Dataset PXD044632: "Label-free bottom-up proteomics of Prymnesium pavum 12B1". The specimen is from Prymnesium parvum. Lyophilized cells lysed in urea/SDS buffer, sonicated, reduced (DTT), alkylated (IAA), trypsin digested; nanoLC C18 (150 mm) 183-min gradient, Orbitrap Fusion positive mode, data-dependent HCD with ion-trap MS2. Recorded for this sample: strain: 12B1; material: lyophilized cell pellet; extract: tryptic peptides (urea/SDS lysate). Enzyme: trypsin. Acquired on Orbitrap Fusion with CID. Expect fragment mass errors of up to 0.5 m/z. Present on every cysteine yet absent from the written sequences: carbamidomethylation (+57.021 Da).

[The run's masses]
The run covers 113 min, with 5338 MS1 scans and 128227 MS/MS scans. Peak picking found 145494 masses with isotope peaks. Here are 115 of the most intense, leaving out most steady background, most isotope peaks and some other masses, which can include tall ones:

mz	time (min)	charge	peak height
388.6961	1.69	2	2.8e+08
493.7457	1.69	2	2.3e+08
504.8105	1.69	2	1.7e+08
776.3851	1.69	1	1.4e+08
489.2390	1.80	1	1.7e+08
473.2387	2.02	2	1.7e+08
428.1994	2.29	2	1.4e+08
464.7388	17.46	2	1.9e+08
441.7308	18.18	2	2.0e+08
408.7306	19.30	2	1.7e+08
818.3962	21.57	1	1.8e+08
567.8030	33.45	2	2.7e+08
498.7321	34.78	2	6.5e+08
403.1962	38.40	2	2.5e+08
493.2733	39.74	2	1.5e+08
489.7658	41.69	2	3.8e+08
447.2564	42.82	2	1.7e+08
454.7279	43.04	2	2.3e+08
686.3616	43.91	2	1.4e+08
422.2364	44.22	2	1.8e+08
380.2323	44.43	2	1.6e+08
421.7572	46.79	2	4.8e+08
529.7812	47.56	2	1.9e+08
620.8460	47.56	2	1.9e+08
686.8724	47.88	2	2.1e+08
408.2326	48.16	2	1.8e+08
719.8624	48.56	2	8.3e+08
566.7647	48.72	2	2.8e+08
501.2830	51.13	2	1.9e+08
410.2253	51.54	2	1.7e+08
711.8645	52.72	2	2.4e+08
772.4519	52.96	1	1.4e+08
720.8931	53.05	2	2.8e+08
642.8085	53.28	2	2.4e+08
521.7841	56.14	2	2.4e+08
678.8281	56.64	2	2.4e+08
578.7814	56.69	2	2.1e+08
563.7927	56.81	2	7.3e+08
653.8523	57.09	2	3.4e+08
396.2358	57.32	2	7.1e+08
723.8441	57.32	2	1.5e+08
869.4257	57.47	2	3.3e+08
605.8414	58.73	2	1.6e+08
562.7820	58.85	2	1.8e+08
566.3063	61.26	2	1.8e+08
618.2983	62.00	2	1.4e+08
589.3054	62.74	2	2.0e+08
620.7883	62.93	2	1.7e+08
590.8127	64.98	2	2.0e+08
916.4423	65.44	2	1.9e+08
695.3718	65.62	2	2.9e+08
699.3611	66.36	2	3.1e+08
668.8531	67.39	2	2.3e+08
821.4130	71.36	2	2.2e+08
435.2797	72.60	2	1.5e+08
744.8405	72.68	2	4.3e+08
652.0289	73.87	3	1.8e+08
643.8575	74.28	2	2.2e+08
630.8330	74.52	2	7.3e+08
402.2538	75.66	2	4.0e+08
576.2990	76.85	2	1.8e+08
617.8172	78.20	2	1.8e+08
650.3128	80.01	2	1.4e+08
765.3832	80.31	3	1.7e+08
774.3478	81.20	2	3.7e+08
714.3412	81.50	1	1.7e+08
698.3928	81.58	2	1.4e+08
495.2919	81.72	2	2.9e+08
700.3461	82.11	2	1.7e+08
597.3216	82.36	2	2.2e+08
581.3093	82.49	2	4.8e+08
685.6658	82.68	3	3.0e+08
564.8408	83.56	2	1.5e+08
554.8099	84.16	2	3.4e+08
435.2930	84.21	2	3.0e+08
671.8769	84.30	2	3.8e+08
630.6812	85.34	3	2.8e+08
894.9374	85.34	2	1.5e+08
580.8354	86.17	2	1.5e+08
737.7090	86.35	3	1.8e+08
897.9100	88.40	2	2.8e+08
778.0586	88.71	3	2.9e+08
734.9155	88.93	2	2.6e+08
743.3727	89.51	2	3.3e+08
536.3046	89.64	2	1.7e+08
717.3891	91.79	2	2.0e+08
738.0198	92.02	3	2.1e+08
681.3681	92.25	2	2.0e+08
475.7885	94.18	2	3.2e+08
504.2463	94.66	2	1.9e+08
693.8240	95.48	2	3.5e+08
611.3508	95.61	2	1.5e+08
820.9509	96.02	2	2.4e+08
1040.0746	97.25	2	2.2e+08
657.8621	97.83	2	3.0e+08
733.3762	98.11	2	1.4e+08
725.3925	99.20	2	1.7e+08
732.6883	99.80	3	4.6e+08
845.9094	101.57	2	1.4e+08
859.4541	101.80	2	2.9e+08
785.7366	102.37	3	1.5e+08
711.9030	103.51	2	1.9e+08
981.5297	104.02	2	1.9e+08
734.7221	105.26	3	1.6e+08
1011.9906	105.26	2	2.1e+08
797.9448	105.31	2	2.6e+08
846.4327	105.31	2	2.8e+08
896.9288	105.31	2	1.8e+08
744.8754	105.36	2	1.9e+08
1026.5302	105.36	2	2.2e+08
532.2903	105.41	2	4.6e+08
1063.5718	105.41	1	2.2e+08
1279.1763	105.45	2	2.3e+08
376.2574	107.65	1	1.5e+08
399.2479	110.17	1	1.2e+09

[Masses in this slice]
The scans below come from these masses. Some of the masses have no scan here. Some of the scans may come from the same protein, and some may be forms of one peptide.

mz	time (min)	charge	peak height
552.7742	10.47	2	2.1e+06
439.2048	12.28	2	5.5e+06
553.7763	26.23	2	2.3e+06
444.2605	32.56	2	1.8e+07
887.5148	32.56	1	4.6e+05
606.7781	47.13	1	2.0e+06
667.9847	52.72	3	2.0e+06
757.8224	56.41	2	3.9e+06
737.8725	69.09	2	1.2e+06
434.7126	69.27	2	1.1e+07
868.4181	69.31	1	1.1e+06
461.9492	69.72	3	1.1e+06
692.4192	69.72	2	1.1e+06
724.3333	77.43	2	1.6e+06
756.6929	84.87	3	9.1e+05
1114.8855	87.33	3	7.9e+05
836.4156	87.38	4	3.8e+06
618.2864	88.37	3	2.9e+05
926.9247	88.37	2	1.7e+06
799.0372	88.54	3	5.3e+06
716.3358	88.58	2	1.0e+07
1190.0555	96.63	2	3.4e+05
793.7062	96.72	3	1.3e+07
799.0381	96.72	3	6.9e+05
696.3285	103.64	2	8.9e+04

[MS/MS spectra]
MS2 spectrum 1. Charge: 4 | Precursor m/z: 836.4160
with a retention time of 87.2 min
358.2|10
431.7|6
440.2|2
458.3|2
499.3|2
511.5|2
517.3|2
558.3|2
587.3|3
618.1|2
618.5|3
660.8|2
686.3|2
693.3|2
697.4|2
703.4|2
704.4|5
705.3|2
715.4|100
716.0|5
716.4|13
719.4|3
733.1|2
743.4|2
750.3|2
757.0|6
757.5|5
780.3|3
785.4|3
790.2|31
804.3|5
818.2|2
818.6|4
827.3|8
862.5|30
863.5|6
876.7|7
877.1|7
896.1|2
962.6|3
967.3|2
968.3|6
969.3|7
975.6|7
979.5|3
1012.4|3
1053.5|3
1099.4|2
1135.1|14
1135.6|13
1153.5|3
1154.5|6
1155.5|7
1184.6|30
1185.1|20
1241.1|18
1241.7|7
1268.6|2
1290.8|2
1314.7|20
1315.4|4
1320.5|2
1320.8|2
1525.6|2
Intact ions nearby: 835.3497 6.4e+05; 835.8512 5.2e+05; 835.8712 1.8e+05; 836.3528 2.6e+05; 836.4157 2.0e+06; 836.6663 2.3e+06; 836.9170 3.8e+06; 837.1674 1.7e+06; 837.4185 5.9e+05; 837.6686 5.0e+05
Fragment assignments:
618.5	y6+
715.4	y7+
862.5	y8+
975.6	y9+
979.5	y18++
962.6	y27+++
458.3	b5+
785.4	b9+
1135.1	b22++
1184.6	b23++
790.2	b23+++
1241.1	b24++
1314.7	b25++
697.4	y7-H2O+
358.2	y3-H2O+ or y7++
863.5	y8+ iso1
Best candidate: AAESVAAGKPWTDTPESERDVAVLFPGQGTQK (probable, 90%)
From: Malonyl-CoA:ACP transacylase (MAT) domain-containing protein (AB1Y20_014142, A0AB34IFB6)

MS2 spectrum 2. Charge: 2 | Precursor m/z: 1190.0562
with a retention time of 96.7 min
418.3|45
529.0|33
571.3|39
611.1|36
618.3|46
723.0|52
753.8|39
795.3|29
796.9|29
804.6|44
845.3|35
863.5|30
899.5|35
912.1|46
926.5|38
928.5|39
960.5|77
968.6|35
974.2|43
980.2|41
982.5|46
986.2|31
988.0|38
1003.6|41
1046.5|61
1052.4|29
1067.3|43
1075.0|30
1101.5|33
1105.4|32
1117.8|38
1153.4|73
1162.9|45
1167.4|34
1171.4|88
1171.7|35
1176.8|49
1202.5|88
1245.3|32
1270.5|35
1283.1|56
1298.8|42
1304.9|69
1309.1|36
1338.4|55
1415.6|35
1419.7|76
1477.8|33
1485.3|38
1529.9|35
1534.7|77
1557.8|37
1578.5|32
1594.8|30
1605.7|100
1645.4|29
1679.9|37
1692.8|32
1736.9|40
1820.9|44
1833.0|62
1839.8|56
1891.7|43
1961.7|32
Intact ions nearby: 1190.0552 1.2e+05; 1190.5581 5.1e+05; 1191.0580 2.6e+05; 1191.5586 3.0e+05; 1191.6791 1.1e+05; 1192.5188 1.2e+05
Fragment assignments:
418.3	y4+
1176.8	y10+
1304.9	y11+
1419.7	y12+
1534.7	y13+
1605.7	y14+
1833.0	y17+
1052.4	y20++
845.3	b10+
960.5	b11+
1961.7	b19+
Best candidate: SGMASIGGIADDKLQECLDEAAK (secure, 99%)
From: Malonyl-CoA:ACP transacylase (MAT) domain-containing protein (AB1Y20_014142, A0AB34IFB6)

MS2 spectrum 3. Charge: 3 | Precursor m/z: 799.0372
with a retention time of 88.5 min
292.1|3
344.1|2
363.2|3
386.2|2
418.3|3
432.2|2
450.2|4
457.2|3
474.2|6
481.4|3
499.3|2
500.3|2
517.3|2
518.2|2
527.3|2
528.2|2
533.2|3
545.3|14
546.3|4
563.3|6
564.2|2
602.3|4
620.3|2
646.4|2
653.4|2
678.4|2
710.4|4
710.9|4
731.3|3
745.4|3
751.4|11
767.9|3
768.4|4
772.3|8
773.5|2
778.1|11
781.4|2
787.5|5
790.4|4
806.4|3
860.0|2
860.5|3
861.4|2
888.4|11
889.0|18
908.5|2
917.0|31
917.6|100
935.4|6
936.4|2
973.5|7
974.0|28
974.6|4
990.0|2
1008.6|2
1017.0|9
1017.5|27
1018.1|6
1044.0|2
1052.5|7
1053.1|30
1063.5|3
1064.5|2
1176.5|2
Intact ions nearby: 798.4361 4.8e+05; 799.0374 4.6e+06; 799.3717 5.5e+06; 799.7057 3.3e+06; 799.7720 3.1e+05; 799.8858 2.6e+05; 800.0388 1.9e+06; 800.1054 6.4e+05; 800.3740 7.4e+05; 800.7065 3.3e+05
Fragment assignments:
418.3	y4+
533.2	y5+
806.4	y7+
935.4	y8+
1063.5	y9+
710.4	y12++
767.9	y13++
860.0	y15++
888.4	y16++
917.0	y17++
973.5	y18++
1017.0	y19++
1052.5	y20++
751.4	y21+++
292.1	b3+
363.2	b4+
450.2	b5+
563.3	b6+
620.3	b7+
790.4	b9+
432.2	b5-H2O+
545.3	b6-H2O+
564.2	b6+ iso1
936.4	y8+ iso1
1064.5	y9+ iso1
Best candidate: SGM[Oxidation]ASIGGIADDKLQECLDEAAK (secure, 99%)
From: Malonyl-CoA:ACP transacylase (MAT) domain-containing protein (AB1Y20_014142, A0AB34IFB6)

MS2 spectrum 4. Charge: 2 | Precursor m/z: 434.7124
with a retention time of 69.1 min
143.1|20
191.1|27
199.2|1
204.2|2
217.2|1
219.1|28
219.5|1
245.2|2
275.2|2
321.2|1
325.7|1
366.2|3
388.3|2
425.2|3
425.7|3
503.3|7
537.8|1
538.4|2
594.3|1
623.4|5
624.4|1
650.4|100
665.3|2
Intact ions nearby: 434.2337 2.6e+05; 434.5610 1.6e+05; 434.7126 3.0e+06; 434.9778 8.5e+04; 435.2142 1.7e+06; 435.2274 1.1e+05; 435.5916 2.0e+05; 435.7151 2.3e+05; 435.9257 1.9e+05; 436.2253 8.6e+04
Fragment assignments:
204.2	y2+
275.2	y3+
503.3	y5+
650.4	y6+
219.1	b2+
366.2	b3+
594.3	b5+
665.3	b6+
191.1	a2+
425.7	precursor-H2O++
Best candidate: SMFDIAGK (secure, 99%)
From: Malonyl-CoA:ACP transacylase (MAT) domain-containing protein (AB1Y20_014142, A0AB34IFB6)

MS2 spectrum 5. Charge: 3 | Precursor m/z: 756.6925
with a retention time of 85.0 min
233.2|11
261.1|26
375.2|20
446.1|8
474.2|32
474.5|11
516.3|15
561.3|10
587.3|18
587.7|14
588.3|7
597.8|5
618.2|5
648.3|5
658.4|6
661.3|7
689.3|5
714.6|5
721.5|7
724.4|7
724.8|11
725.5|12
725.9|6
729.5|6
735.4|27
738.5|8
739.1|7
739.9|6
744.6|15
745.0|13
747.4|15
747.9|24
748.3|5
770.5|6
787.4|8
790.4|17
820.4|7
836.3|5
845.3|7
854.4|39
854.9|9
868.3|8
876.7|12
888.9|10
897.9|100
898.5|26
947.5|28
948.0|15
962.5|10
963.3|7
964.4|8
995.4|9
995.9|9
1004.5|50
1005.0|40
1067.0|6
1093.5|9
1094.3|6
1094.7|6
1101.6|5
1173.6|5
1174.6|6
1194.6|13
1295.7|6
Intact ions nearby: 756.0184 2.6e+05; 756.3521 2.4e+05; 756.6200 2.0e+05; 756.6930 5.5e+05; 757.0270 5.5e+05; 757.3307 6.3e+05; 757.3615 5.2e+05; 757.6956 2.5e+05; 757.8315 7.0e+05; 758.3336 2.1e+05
Fragment assignments:
516.3	y6+
587.3	y7+
658.4	y8+
787.4	y9+
1194.6	y12+
597.8	y12++
1295.7	y13+
648.3	y13++
790.4	y15++
854.4	y17++
897.9	y18++
947.5	y19++
1004.5	y20++
261.1	b2+
375.2	b3+
474.2	b4+
561.3	b5+
618.2	b6+
689.3	b7+
836.3	b8+
876.7	b16++
770.5	y9-NH3+
888.9	y18-H2O++
233.2	a2+
661.3	a7+
995.9	y20-NH3++ or y20-H2O++
Best candidate: M[Oxidation]LNVSGAFHTPYM[Oxidation]EAAGAALGK (secure, 99%)
From: Malonyl-CoA:ACP transacylase (MAT) domain-containing protein (AB1Y20_014142, A0AB34IFB6)

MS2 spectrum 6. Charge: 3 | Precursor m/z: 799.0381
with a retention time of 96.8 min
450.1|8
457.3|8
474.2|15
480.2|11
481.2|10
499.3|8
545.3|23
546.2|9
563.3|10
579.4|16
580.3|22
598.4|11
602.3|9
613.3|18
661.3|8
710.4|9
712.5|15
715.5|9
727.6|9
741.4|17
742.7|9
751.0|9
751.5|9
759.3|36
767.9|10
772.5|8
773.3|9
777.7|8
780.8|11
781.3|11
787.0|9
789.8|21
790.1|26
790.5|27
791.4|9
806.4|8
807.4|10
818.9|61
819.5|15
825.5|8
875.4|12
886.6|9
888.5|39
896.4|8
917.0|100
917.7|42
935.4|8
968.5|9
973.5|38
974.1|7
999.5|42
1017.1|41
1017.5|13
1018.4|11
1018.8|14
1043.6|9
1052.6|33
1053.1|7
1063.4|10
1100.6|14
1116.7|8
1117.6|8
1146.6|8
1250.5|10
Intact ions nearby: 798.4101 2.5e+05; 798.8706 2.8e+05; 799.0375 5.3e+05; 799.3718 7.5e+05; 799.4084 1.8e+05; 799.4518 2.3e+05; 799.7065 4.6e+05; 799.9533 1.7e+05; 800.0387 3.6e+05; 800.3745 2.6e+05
Same precursor as scan 3, but 8 min later. Shared peaks include that scan's y9+, y12++, y13++, y16++, y17++, y18++, y19++ and y20++.
Fragment assignments:
806.4	y7+
935.4	y8+
1063.4	y9+
710.4	y12++
474.2	y12+++
767.9	y13++
888.5	y16++
917.0	y17++
973.5	y18++
1017.1	y19++
1052.6	y20++
450.1	b5+
563.3	b6+
790.5	b9+
875.4	b17++
545.3	b6-H2O+
602.3	b7-H2O+
772.5	b9-H2O+
791.4	b9+ iso1
Best candidate: SGM[Oxidation]ASIGGIADDKLQECLDEAAK (secure, 99%)
From: Malonyl-CoA:ACP transacylase (MAT) domain-containing protein (AB1Y20_014142, A0AB34IFB6)

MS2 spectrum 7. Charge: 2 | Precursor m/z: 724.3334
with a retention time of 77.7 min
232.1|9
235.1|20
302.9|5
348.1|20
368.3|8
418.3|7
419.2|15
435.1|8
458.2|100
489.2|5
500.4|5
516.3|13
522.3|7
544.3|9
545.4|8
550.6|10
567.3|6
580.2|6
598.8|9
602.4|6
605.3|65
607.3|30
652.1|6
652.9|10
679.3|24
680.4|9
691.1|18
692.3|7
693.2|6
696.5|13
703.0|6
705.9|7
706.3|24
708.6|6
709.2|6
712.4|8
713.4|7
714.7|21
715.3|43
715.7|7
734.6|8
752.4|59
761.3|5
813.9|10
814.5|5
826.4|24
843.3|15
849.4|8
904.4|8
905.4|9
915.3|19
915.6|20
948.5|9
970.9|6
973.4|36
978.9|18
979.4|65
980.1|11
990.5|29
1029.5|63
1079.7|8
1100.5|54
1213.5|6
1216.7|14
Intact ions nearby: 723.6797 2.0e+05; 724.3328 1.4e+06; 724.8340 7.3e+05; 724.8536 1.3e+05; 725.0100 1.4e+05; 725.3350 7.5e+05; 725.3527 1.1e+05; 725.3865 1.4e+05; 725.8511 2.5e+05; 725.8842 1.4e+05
Fragment assignments:
232.1	y2+
458.2	y4+
605.3	y5+
752.4	y6+
915.6	y7+
1029.5	y8+
1100.5	y9+
1213.5	y10+
607.3	y10++
235.1	b2+
348.1	b3+
419.2	b4+
696.5	b6+
843.3	b7+
990.5	b8+
1216.7	b10+
516.3	b5-NH3+
679.3	b6-NH3+
826.4	b7-NH3+
973.4	b8-NH3+
715.3	precursor-H2O++
680.4	b6-NH3+ iso1
Best candidate: AYIANYM[Oxidation]FPEGR (secure, 99%)
From: Malonyl-CoA:ACP transacylase (MAT) domain-containing protein (AB1Y20_014142, A0AB34IFB6)

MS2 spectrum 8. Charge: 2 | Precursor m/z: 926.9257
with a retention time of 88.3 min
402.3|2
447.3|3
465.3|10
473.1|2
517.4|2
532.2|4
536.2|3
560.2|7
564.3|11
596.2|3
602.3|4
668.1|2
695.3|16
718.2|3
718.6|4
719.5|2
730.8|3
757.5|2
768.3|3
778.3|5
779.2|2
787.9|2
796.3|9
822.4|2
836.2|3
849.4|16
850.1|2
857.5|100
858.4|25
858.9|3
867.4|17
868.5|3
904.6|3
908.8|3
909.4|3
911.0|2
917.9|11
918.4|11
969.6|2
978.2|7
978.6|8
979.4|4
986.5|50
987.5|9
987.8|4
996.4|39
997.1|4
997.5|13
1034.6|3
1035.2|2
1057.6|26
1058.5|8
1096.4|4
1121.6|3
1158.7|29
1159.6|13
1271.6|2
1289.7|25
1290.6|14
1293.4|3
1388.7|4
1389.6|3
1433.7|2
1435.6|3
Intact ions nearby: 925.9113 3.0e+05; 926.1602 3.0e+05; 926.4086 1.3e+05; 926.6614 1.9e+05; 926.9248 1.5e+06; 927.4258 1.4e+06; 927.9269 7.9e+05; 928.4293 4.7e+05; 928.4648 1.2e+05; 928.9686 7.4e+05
Fragment assignments:
402.3	y3+
560.2	y5+
857.5	y8+
986.5	y9+
1057.6	y10+
1158.7	y11+
1289.7	y12+
1388.7	y13+
465.3	b3+
564.3	b4+
695.3	b5+
796.3	b6+
867.4	b7+
996.4	b8+
1271.6	y12-H2O+
447.3	b3-H2O+
778.3	b6-H2O+
849.4	b7-H2O+
1433.7	b13-H2O+
536.2	a4+
917.9	precursor-H2O++
779.2	b6-H2O+ iso1
858.4	y8+ iso1
868.5	b7+ iso1
987.5	y9+ iso1
1058.5	y10+ iso1
1159.6	y11+ iso1
1290.6	y12+ iso1
1389.6	y13+ iso1
Best candidate: YDWVMTAEPAESAVQR (secure, 99%)
From: Uncharacterized protein (AB1Y20_002560, A0AB34JB72)

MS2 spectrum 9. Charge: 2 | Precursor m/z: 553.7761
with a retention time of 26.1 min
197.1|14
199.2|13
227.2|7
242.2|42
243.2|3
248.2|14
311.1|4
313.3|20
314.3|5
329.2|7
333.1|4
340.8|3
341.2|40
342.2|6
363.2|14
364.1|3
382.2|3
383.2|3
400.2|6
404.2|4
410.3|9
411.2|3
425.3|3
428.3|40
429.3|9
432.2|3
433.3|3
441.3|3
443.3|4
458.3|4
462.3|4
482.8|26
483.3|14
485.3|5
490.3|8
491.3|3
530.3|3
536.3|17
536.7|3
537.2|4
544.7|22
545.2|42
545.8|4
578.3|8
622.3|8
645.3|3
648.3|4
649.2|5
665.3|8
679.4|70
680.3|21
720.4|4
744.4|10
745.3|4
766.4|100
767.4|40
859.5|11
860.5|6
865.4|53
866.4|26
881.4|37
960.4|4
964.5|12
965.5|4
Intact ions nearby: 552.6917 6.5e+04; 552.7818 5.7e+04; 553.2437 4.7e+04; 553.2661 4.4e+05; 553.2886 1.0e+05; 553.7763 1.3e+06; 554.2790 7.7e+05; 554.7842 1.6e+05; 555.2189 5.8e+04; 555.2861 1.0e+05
Fragment assignments:
248.2	y2+
363.2	y3+
462.3	y4+
622.3	y5+
679.4	y6+
766.4	y7+
865.4	y8+
964.5	y9+
482.8	y9++
242.2	b3+
341.2	b4+
428.3	b5+
485.3	b6+
645.3	b7+
744.4	b8+
859.5	b9+
960.4	b10+
410.3	b5-H2O+
313.3	a4+
545.2	precursor-H2O++
364.1	y3+ iso1
411.2	b5-H2O+ iso1
429.3	b5+ iso1
680.3	y6+ iso1
745.3	b8+ iso1
767.4	y7+ iso1
860.5	b9+ iso1
866.4	y8+ iso1
965.5	y9+ iso1
Best candidate: AAVVSGCVDTK (secure, 99%)
From: Uncharacterized protein (AB1Y20_002560, A0AB34JB72)

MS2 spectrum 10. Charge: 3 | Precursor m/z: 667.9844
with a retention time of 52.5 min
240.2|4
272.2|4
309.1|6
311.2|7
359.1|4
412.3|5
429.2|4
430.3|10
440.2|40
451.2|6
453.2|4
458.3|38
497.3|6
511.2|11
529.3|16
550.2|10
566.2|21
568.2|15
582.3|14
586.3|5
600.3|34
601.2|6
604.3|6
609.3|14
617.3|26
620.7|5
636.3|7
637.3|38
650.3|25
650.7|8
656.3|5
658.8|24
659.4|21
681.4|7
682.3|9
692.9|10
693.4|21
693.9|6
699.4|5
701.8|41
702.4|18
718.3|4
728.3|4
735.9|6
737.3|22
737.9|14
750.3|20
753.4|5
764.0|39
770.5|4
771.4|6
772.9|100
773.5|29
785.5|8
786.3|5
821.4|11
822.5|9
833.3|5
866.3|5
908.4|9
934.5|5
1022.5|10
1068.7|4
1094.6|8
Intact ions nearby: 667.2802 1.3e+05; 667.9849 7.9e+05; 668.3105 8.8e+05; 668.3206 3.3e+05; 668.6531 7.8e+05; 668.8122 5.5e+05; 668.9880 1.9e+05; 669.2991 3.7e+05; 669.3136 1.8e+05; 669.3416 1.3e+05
Relative to scan 1, this peptide measures about 1340.70 Da lighter. Recurring here: that scan's b5+ and b9+. Moved by the same mass, divided by the ion's charge: scan 1's y18++ to 309.1 (y5++ here).
Fragment assignments:
617.3	y5+
309.1	y5++
718.3	y6+
833.3	y7+
934.5	y8+
609.3	y10++
701.8	y12++
737.3	y13++
772.9	y14++
272.2	b3+
359.1	b4+
458.3	b5+
529.3	b6+
600.3	b7+
785.5	b9+
1068.7	b11+
764.0	y14-H2O++
440.2	b5-H2O+
511.2	b6-H2O+
582.3	b7-H2O+
430.3	a5+
601.2	b7+ iso1
Best candidate: AAESVAAGKPWTDTPESER (secure, 99%)
From: Malonyl-CoA:ACP transacylase (MAT) domain-containing protein (AB1Y20_014142, A0AB34IFB6)

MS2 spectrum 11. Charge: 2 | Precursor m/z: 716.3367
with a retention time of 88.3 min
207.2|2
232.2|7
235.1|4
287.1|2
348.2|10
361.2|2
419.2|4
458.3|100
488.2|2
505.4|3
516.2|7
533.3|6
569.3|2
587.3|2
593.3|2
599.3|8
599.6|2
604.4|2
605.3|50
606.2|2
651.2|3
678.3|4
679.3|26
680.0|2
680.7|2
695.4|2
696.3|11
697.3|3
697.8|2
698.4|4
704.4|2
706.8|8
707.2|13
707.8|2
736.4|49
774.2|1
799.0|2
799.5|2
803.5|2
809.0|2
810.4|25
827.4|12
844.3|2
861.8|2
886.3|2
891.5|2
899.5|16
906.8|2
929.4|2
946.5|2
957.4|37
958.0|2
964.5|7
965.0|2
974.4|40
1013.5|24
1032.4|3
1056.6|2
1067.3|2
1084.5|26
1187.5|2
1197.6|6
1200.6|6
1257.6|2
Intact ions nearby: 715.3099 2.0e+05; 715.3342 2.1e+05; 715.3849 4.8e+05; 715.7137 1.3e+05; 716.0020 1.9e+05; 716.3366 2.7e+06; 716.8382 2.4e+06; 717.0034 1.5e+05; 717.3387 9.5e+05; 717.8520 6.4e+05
Relative to scan 7, the neutral mass is about 15.99 Da lighter. Recurring here: scan 7's b2+, b3+, b4+, b6+, y2+, y4+ and y5+. Moved by the same mass: that scan's b7+ to 827.4, b8+ to 974.4, b10+ to 1200.6, y6+ to 736.4, y7+ to 899.5.
Fragment assignments:
232.2	y2+
361.2	y3+
458.3	y4+
605.3	y5+
736.4	y6+
899.5	y7+
1013.5	y8+
1084.5	y9+
1197.6	y10+
599.3	y10++
235.1	b2+
348.2	b3+
419.2	b4+
533.3	b5+
696.3	b6+
827.4	b7+
974.4	b8+
1200.6	b10+
516.2	b5-NH3+
678.3	b6-H2O+
679.3	b6-NH3+
810.4	b7-NH3+
957.4	b8-NH3+
207.2	a2+
505.4	a5+
946.5	a8+
707.2	precursor-H2O++
606.2	y5+ iso1
697.3	b6+ iso1
Best candidate: AYIANYMFPEGR (secure, 99%)
From: Malonyl-CoA:ACP transacylase (MAT) domain-containing protein (AB1Y20_014142, A0AB34IFB6)

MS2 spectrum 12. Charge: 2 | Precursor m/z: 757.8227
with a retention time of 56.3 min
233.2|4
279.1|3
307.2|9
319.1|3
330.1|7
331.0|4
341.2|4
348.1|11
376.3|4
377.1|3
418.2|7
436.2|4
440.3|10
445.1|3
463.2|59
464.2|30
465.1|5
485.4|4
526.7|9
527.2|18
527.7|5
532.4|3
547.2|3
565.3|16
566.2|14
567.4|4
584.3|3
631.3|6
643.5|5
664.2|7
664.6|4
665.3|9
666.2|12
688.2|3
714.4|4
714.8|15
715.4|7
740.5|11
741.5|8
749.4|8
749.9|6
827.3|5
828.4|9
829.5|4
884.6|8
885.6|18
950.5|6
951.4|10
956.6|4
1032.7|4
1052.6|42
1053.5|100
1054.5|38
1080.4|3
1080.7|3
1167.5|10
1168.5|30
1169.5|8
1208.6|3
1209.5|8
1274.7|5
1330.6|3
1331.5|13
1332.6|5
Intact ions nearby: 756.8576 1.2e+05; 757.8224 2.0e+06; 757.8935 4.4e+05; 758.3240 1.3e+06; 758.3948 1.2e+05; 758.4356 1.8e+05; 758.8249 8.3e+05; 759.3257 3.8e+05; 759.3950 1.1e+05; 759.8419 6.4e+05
Fragment assignments:
307.2	y2+
436.2	y3+
565.3	y4+
664.2	y5+
1052.6	y8+
527.2	y8++
1167.5	y9+
584.3	y9++
1330.6	y10+
666.2	y10++
714.8	y11++
348.1	b3+
463.2	b4+
688.2	b6+
950.5	b8+
1208.6	b10+
418.2	y3-H2O+
547.2	y4-H2O+
330.1	b3-H2O+
445.1	b4-H2O+
Best candidate: SPYDPQYVEECK (secure, 99%)
From: Malonyl-CoA:ACP transacylase (MAT) domain-containing protein (AB1Y20_014142, A0AB34IFB6)

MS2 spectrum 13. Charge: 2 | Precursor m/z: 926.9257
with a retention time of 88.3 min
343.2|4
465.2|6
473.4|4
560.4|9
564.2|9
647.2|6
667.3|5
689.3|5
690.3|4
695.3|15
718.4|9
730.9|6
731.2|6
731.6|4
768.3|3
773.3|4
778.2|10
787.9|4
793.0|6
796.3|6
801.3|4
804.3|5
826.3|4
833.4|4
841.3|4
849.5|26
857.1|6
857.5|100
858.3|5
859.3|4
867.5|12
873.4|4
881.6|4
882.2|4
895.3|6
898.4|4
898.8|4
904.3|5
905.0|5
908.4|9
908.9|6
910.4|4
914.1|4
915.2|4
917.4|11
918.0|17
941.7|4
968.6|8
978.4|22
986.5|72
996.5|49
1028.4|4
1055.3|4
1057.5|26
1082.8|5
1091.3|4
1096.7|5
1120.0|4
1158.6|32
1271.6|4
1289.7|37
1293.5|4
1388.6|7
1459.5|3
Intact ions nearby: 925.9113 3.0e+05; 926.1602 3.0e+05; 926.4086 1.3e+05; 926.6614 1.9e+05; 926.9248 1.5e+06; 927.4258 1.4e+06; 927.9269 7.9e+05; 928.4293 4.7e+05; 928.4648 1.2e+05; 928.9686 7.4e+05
Same precursor as scan 8 and at about the same time. Recurring here: that scan's b8+, y5+, y8+, y9+, y10+, y11+, y12+ and y13+.
Fragment assignments:
473.4	y4+
560.4	y5+
689.3	y6+
857.5	y8+
986.5	y9+
1057.5	y10+
1158.6	y11+
1289.7	y12+
1388.6	y13+
787.9	y14++
465.2	b3+
564.2	b4+
695.3	b5+
796.3	b6+
867.5	b7+
996.5	b8+
1293.5	b11+
1271.6	y12-H2O+
778.2	b6-H2O+
849.5	b7-H2O+
978.4	b8-H2O+
667.3	a5+
768.3	a6+
918.0	precursor-H2O++
Best candidate: YDWVMTAEPAESAVQR (secure, 99%)
From: Uncharacterized protein (AB1Y20_002560, A0AB34JB72)

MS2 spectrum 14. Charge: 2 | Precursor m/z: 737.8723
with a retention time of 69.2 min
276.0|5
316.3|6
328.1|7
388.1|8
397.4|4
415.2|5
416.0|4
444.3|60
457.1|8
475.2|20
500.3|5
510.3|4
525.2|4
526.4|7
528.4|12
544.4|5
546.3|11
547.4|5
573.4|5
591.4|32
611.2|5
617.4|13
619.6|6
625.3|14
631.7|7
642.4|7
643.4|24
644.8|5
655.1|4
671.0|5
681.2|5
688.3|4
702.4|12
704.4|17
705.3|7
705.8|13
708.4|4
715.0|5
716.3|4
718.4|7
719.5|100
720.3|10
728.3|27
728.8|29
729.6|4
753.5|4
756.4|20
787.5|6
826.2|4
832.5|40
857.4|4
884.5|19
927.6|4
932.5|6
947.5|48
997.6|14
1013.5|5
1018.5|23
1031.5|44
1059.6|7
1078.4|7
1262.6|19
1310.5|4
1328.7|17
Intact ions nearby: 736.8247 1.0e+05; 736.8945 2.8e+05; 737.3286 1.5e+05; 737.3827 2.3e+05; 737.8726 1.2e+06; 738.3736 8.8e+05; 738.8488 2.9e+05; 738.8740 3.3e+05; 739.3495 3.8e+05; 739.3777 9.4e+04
Fragment assignments:
444.3	y4+
591.4	y5+
719.5	y6+
832.5	y7+
947.5	y8+
1018.5	y9+
1262.6	y11+
328.1	b3+
457.1	b4+
528.4	b5+
643.4	b6+
756.4	b7+
884.5	b8+
1031.5	b9+
1328.7	b12+
573.4	y5-H2O+
702.4	y6-NH3+
510.3	b5-H2O+
625.3	b6-H2O+
1013.5	b9-H2O+
500.3	a5+
728.8	precursor-H2O++
720.3	y6+ iso1
Best candidate: VLDEADIQM[Oxidation]PSIK (secure, 99%)
From: Malonyl-CoA:ACP transacylase (MAT) domain-containing protein (AB1Y20_014142, A0AB34IFB6)

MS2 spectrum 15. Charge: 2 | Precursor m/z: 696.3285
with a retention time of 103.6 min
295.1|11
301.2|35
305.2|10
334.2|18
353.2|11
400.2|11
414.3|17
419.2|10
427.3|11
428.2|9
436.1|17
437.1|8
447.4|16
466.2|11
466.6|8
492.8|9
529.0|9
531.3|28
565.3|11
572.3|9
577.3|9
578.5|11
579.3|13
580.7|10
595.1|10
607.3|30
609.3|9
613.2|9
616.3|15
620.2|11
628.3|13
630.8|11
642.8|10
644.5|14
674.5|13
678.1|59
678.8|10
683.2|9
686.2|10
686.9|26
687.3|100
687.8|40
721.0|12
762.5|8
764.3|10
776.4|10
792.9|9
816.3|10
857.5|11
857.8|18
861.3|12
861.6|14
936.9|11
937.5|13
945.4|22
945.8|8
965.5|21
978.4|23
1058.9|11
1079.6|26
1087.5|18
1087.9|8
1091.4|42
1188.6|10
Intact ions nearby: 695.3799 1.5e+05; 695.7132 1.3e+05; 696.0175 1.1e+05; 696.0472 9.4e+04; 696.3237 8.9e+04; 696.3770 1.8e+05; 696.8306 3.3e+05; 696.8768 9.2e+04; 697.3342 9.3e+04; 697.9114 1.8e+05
Fragment assignments:
301.2	y3+
414.3	y4+
616.3	y6+
965.5	y8+
1079.6	y9+
427.3	b3+
613.2	b4+
776.4	b5+
978.4	b7+
1091.4	b8+
1188.6	b9+
295.1	b2-H2O+
687.3	precursor-H2O++
Best candidate: [Formyl]-FHNWYMALPGK (probable, 85%)
From: Malonyl-CoA:ACP transacylase (MAT) domain-containing protein (AB1Y20_014142, A0AB34IFB6)

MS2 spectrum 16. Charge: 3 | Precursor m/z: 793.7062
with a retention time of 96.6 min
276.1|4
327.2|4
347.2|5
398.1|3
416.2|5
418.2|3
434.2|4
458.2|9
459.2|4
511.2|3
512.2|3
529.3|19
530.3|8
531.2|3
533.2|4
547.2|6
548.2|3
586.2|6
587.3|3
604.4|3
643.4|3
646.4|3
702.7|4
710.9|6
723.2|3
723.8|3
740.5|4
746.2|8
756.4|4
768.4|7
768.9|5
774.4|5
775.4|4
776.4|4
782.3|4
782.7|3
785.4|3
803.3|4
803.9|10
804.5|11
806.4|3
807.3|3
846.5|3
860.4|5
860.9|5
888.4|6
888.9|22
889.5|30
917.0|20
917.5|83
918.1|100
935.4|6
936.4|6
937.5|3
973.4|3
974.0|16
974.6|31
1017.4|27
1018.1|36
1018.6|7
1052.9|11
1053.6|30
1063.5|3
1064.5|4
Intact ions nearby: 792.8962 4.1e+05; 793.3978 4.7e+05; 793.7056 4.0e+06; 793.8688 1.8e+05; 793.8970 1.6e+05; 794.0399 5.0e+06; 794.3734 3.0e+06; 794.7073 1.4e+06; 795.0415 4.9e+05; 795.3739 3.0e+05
Compared with scan 3, the neutral mass is about 15.99 Da lighter. The peaks in common include scan 3's y7+, y8+, y9+, y16++, y17++, y18++, y19++ and y20++. Moved by the same mass: that scan's b3+ to 276.1, b4+ to 347.2, b5+ to 434.2, b6+ to 547.2, b7+ to 604.4.
Fragment assignments:
418.2	y4+
533.2	y5+
646.4	y6+
806.4	y7+
935.4	y8+
1063.5	y9+
803.3	y14++
888.9	y16++
917.0	y17++
974.0	y18++
1017.4	y19++
1052.9	y20++
276.1	b3+
347.2	b4+
434.2	b5+
547.2	b6+
604.4	b7+
774.4	b9+
416.2	b5-H2O+
586.2	b7-H2O+
756.4	b9-H2O+
529.3	b6-H2O+ or b12-H2O++
548.2	b6+ iso1
Best candidate: SGMASIGGIADDKLQECLDEAAK (secure, 99%)
From: Malonyl-CoA:ACP transacylase (MAT) domain-containing protein (AB1Y20_014142, A0AB34IFB6)

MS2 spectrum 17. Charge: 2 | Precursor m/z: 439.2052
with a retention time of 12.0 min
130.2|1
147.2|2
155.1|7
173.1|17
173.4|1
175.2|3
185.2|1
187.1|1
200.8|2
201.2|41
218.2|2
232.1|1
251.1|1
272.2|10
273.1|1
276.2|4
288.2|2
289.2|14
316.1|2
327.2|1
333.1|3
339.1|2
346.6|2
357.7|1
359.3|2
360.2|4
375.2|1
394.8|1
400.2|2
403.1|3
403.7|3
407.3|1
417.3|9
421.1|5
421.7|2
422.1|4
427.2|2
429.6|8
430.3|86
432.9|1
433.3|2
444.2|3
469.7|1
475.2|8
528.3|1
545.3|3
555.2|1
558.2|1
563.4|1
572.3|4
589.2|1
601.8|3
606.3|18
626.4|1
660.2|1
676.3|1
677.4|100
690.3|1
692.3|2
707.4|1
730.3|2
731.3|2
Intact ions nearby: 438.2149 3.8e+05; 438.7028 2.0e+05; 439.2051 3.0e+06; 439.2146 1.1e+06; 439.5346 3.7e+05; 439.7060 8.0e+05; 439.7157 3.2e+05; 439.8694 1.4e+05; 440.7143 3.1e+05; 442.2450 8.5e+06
Fragment assignments:
218.2	y2+
289.2	y3+
360.2	y4+
475.2	y5+
606.3	y6+
677.4	y7+
403.7	y8++
201.2	b2+
272.2	b3+
403.1	b4+
173.1	a2+
430.3	precursor-H2O++
Best candidate: AEAMDAAAK (secure, 99%)
From: Malonyl-CoA:ACP transacylase (MAT) domain-containing protein (AB1Y20_014142, A0AB34IFB6)

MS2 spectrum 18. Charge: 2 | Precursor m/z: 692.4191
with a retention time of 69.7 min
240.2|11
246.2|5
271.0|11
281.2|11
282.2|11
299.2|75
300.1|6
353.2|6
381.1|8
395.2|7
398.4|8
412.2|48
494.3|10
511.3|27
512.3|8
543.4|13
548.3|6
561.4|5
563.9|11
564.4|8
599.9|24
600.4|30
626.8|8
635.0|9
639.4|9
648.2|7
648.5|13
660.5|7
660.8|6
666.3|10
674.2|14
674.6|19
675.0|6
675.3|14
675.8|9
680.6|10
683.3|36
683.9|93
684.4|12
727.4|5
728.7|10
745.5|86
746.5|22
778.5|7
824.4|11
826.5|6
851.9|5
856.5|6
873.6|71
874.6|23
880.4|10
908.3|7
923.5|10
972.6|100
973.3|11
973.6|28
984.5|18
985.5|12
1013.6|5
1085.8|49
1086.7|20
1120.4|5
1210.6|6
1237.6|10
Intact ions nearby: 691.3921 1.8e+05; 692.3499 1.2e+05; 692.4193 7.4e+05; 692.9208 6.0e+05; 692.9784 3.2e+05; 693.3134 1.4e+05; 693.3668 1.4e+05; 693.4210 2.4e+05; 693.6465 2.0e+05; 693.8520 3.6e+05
Fragment assignments:
246.2	y2+
648.5	y6+
745.5	y7+
873.6	y8+
972.6	y9+
1085.8	y10+
543.4	y10++
599.9	y11++
299.2	b3+
412.2	b4+
511.3	b5+
639.4	b6+
1237.6	b12+
727.4	y7-H2O+
856.5	y8-NH3+
281.2	b3-H2O+
282.2	b3-NH3+
395.2	b4-NH3+
494.3	b5-NH3+
683.9	precursor-H2O++
512.3	b5+ iso1
746.5	y7+ iso1
874.6	y8+ iso1
1086.7	y10+ iso1
Best candidate: NALLVKPMLGTVK (secure, 99%)
From: Uncharacterized protein (AB1Y20_002560, A0AB34JB72)

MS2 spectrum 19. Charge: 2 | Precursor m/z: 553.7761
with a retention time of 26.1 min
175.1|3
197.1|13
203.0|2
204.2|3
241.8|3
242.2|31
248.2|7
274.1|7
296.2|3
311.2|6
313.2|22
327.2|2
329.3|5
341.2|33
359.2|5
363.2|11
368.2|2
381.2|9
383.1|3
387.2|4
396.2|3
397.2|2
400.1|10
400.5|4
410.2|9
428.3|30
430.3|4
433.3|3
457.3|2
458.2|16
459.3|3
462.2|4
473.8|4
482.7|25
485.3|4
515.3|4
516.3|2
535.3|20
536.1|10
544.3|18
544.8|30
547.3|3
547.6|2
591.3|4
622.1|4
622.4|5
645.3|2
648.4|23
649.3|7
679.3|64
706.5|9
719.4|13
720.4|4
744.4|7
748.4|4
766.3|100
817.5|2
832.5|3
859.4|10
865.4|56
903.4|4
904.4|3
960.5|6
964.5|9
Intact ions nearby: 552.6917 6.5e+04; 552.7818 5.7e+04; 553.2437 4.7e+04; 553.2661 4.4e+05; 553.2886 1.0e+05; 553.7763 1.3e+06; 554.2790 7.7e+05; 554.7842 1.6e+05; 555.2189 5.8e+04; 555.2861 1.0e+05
The same precursor as scan 9 and at about the same time. The peaks in common include that scan's y3+, y4+, y5+, y6+, y7+, y8+, y9+ and y9++.
Fragment assignments:
248.2	y2+
363.2	y3+
462.2	y4+
622.4	y5+
679.3	y6+
766.3	y7+
865.4	y8+
433.3	y8++
964.5	y9+
482.7	y9++
242.2	b3+
341.2	b4+
428.3	b5+
485.3	b6+
645.3	b7+
744.4	b8+
859.4	b9+
960.5	b10+
748.4	y7-H2O+
410.2	b5-H2O+
313.2	a4+
457.3	a6+
544.8	precursor-H2O++
Best candidate: AAVVSGCVDTK (secure, 99%)
From: Uncharacterized protein (AB1Y20_002560, A0AB34JB72)

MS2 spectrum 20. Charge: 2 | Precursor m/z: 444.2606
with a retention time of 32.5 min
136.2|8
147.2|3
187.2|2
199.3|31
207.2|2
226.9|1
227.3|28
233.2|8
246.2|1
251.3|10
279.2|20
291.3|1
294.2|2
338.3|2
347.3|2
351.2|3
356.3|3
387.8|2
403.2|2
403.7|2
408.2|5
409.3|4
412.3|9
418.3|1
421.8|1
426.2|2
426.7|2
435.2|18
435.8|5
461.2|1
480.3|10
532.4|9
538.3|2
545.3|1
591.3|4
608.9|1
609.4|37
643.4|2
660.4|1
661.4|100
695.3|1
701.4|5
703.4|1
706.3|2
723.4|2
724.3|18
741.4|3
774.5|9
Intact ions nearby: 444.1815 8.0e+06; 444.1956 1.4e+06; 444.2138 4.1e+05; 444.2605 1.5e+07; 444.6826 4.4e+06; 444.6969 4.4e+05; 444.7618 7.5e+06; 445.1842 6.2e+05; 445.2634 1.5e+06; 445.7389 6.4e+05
Fragment assignments:
147.2	y1+
347.3	y3+
532.4	y5+
661.4	y6+
774.5	y7+
387.8	y7++
227.3	b2+
356.3	b3+
741.4	b7+
643.4	y6-H2O+
724.3	b7-NH3+
199.3	a2+
435.2	precursor-H2O++
Best candidate: LLENATVK (secure, 99%)
From: Malonyl-CoA:ACP transacylase (MAT) domain-containing protein (AB1Y20_014142, A0AB34IFB6)

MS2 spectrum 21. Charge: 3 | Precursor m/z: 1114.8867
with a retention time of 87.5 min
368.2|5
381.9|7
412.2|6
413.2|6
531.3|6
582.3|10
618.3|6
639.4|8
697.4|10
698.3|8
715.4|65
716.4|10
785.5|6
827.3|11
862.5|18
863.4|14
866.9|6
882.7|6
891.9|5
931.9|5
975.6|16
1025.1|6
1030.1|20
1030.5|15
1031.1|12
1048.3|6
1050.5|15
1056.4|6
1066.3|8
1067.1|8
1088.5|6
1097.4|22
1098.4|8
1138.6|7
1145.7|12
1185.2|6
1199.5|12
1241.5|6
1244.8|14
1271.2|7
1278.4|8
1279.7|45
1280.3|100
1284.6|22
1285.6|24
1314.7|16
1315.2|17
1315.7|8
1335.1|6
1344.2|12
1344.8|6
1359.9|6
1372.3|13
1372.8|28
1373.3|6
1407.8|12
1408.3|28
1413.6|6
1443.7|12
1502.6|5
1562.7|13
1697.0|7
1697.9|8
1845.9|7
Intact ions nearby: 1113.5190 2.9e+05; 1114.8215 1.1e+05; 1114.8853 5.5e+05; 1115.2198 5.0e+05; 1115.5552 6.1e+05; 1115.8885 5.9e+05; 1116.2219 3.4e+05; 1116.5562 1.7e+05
The same neutral mass as scan 1, at another charge and at about the same time. Shared peaks include scan 1's b9+, b25++, y6+, y7+, y8+ and y9+.
Fragment assignments:
618.3	y6+
715.4	y7+
862.5	y8+
975.6	y9+
1145.7	y11+
1244.8	y12+
1030.1	y19++
1279.7	y23++
1372.3	y25++
1407.8	y26++
1443.7	y27++
785.5	b9+
882.7	b10+
1284.6	b13+
1314.7	b25++
697.4	y7-H2O+
582.3	b7-H2O+
639.4	b8-H2O+
716.4	y7+ iso1
Best candidate: AAESVAAGKPWTDTPESERDVAVLFPGQGTQK (probable, 90%)
From: Malonyl-CoA:ACP transacylase (MAT) domain-containing protein (AB1Y20_014142, A0AB34IFB6)

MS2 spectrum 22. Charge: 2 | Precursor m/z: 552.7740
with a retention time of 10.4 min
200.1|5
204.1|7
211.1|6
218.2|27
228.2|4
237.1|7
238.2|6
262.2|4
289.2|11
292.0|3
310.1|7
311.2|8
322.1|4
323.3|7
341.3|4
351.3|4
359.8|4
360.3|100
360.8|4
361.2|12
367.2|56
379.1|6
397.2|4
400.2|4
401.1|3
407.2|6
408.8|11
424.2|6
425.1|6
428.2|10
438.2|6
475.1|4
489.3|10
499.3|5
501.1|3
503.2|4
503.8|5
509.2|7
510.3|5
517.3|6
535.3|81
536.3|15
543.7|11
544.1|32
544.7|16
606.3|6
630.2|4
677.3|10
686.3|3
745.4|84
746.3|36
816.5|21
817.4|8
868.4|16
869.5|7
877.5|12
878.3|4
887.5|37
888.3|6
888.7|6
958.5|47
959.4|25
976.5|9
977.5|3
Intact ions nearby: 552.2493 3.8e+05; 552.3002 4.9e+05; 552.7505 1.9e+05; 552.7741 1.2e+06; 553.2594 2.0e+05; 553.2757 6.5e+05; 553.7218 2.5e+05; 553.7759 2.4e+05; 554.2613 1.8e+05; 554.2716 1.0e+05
Against scan 17, this peptide measures about 227.14 Da heavier. The peaks in common include that scan's y2+, y3+, y4+, y6+ and y7+. Moved by the same mass, divided by the ion's charge: that scan's b2+ to 428.2 (b4+ here), b3+ to 499.3 (b5+ here), y8++ to 517.3 (y10++ here).
Fragment assignments:
218.2	y2+
289.2	y3+
360.3	y4+
606.3	y6+
677.3	y7+
877.5	y9+
517.3	y10++
228.2	b2+
428.2	b4+
499.3	b5+
745.4	b7+
816.5	b8+
408.8	b8++
887.5	b9+
958.5	b10+
211.1	b2-NH3+
544.1	precursor-H2O++
746.3	b7+ iso1
817.4	b8+ iso1
878.3	y9+ iso1
888.3	b9+ iso1
959.4	b10+ iso1
Best candidate: ARAEAMDAAAK (secure, 99%)
From: Malonyl-CoA:ACP transacylase (MAT) domain-containing protein (AB1Y20_014142, A0AB34IFB6)

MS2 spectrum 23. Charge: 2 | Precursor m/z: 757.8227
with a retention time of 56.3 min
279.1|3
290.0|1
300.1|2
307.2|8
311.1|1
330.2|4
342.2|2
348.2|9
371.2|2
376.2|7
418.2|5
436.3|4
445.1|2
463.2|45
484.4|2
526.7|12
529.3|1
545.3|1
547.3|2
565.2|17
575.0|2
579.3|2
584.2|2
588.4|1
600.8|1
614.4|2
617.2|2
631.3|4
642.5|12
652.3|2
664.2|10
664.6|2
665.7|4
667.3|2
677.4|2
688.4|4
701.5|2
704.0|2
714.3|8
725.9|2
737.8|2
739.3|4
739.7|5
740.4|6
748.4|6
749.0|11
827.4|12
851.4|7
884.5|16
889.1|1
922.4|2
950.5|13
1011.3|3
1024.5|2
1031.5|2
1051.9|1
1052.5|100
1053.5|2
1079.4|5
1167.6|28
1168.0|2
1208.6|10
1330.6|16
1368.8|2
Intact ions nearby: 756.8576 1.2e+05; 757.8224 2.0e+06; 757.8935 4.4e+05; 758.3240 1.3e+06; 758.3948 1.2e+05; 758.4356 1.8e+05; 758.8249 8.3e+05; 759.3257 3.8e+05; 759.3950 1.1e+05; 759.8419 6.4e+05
Same precursor as scan 12 and at about the same time. Shared peaks include scan 12's y2+, y3+, y4+, y5+, y8+, y9+, y10+ and y10++.
Fragment assignments:
307.2	y2+
436.3	y3+
565.2	y4+
664.2	y5+
827.4	y6+
1052.5	y8+
526.7	y8++
1167.6	y9+
1330.6	y10+
665.7	y10++
714.3	y11++
348.2	b3+
463.2	b4+
688.4	b6+
851.4	b7+
950.5	b8+
1079.4	b9+
1208.6	b10+
418.2	y3-H2O+
330.2	b3-H2O+
445.1	b4-H2O+
749.0	precursor-H2O++
1053.5	y8+ iso1
Best candidate: SPYDPQYVEECK (secure, 99%)
From: Malonyl-CoA:ACP transacylase (MAT) domain-containing protein (AB1Y20_014142, A0AB34IFB6)

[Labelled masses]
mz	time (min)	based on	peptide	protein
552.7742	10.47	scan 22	ARAEAMDAAAK	Malonyl-CoA:ACP transacylase (MAT) domain-containing protein (A0AB34IFB6)
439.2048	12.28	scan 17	AEAMDAAAK	Malonyl-CoA:ACP transacylase (MAT) domain-containing protein (A0AB34IFB6)
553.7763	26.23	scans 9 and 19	AAVVSGCVDTK	Uncharacterized protein (A0AB34JB72)
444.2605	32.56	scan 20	LLENATVK	Malonyl-CoA:ACP transacylase (MAT) domain-containing protein (A0AB34IFB6)
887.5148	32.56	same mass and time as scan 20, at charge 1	LLENATVK	Malonyl-CoA:ACP transacylase (MAT) domain-containing protein (A0AB34IFB6)
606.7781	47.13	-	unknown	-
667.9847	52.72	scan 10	AAESVAAGKPWTDTPESER	Malonyl-CoA:ACP transacylase (MAT) domain-containing protein (A0AB34IFB6)
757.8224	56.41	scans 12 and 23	SPYDPQYVEECK	Malonyl-CoA:ACP transacylase (MAT) domain-containing protein (A0AB34IFB6)
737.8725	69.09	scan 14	VLDEADIQM[Oxidation]PSIK	Malonyl-CoA:ACP transacylase (MAT) domain-containing protein (A0AB34IFB6)
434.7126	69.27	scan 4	SMFDIAGK	Malonyl-CoA:ACP transacylase (MAT) domain-containing protein (A0AB34IFB6)
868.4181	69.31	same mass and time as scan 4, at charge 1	SMFDIAGK	Malonyl-CoA:ACP transacylase (MAT) domain-containing protein (A0AB34IFB6)
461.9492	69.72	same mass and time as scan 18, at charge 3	NALLVKPMLGTVK	Uncharacterized protein (A0AB34JB72)
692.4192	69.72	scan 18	NALLVKPMLGTVK	Uncharacterized protein (A0AB34JB72)
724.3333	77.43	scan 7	AYIANYM[Oxidation]FPEGR	Malonyl-CoA:ACP transacylase (MAT) domain-containing protein (A0AB34IFB6)
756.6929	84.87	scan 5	M[Oxidation]LNVSGAFHTPYM[Oxidation]EAAGAALGK	Malonyl-CoA:ACP transacylase (MAT) domain-containing protein (A0AB34IFB6)
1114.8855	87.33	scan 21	AAESVAAGKPWTDTPESERDVAVLFPGQGTQK	Malonyl-CoA:ACP transacylase (MAT) domain-containing protein (A0AB34IFB6)
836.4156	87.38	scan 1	AAESVAAGKPWTDTPESERDVAVLFPGQGTQK	Malonyl-CoA:ACP transacylase (MAT) domain-containing protein (A0AB34IFB6)
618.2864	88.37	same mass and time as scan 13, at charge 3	YDWVMTAEPAESAVQR	Uncharacterized protein (A0AB34JB72)
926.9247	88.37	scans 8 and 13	YDWVMTAEPAESAVQR	Uncharacterized protein (A0AB34JB72)
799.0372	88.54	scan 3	SGM[Oxidation]ASIGGIADDKLQECLDEAAK	Malonyl-CoA:ACP transacylase (MAT) domain-containing protein (A0AB34IFB6)
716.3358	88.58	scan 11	AYIANYMFPEGR	Malonyl-CoA:ACP transacylase (MAT) domain-containing protein (A0AB34IFB6)
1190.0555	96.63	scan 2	SGMASIGGIADDKLQECLDEAAK	Malonyl-CoA:ACP transacylase (MAT) domain-containing protein (A0AB34IFB6)
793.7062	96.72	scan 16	SGMASIGGIADDKLQECLDEAAK	Malonyl-CoA:ACP transacylase (MAT) domain-containing protein (A0AB34IFB6)
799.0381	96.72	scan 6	SGM[Oxidation]ASIGGIADDKLQECLDEAAK	Malonyl-CoA:ACP transacylase (MAT) domain-containing protein (A0AB34IFB6)
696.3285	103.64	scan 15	[Formyl]-FHNWYMALPGK	Malonyl-CoA:ACP transacylase (MAT) domain-containing protein (A0AB34IFB6)

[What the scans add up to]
- Scans 1, 2, 3, 4, 5, 6, 7, 10, 11, 12, 14, 15, 16, 17, 20, 21, 22 and 23: 12 peptides of Malonyl-CoA:ACP transacylase (MAT) domain-containing protein (AB1Y20_014142, A0AB34IFB6). These scans cover residues 99-121, 146-177, 184-199, 280-290, 294-316, 323-334 and 360-394 of its 468 residues.
- Scans 8, 9, 13, 18 and 19: 3 peptides of Uncharacterized protein (AB1Y20_002560, A0AB34JB72). These scans cover residues 36-48, 101-111 and 163-178 of its 233 residues.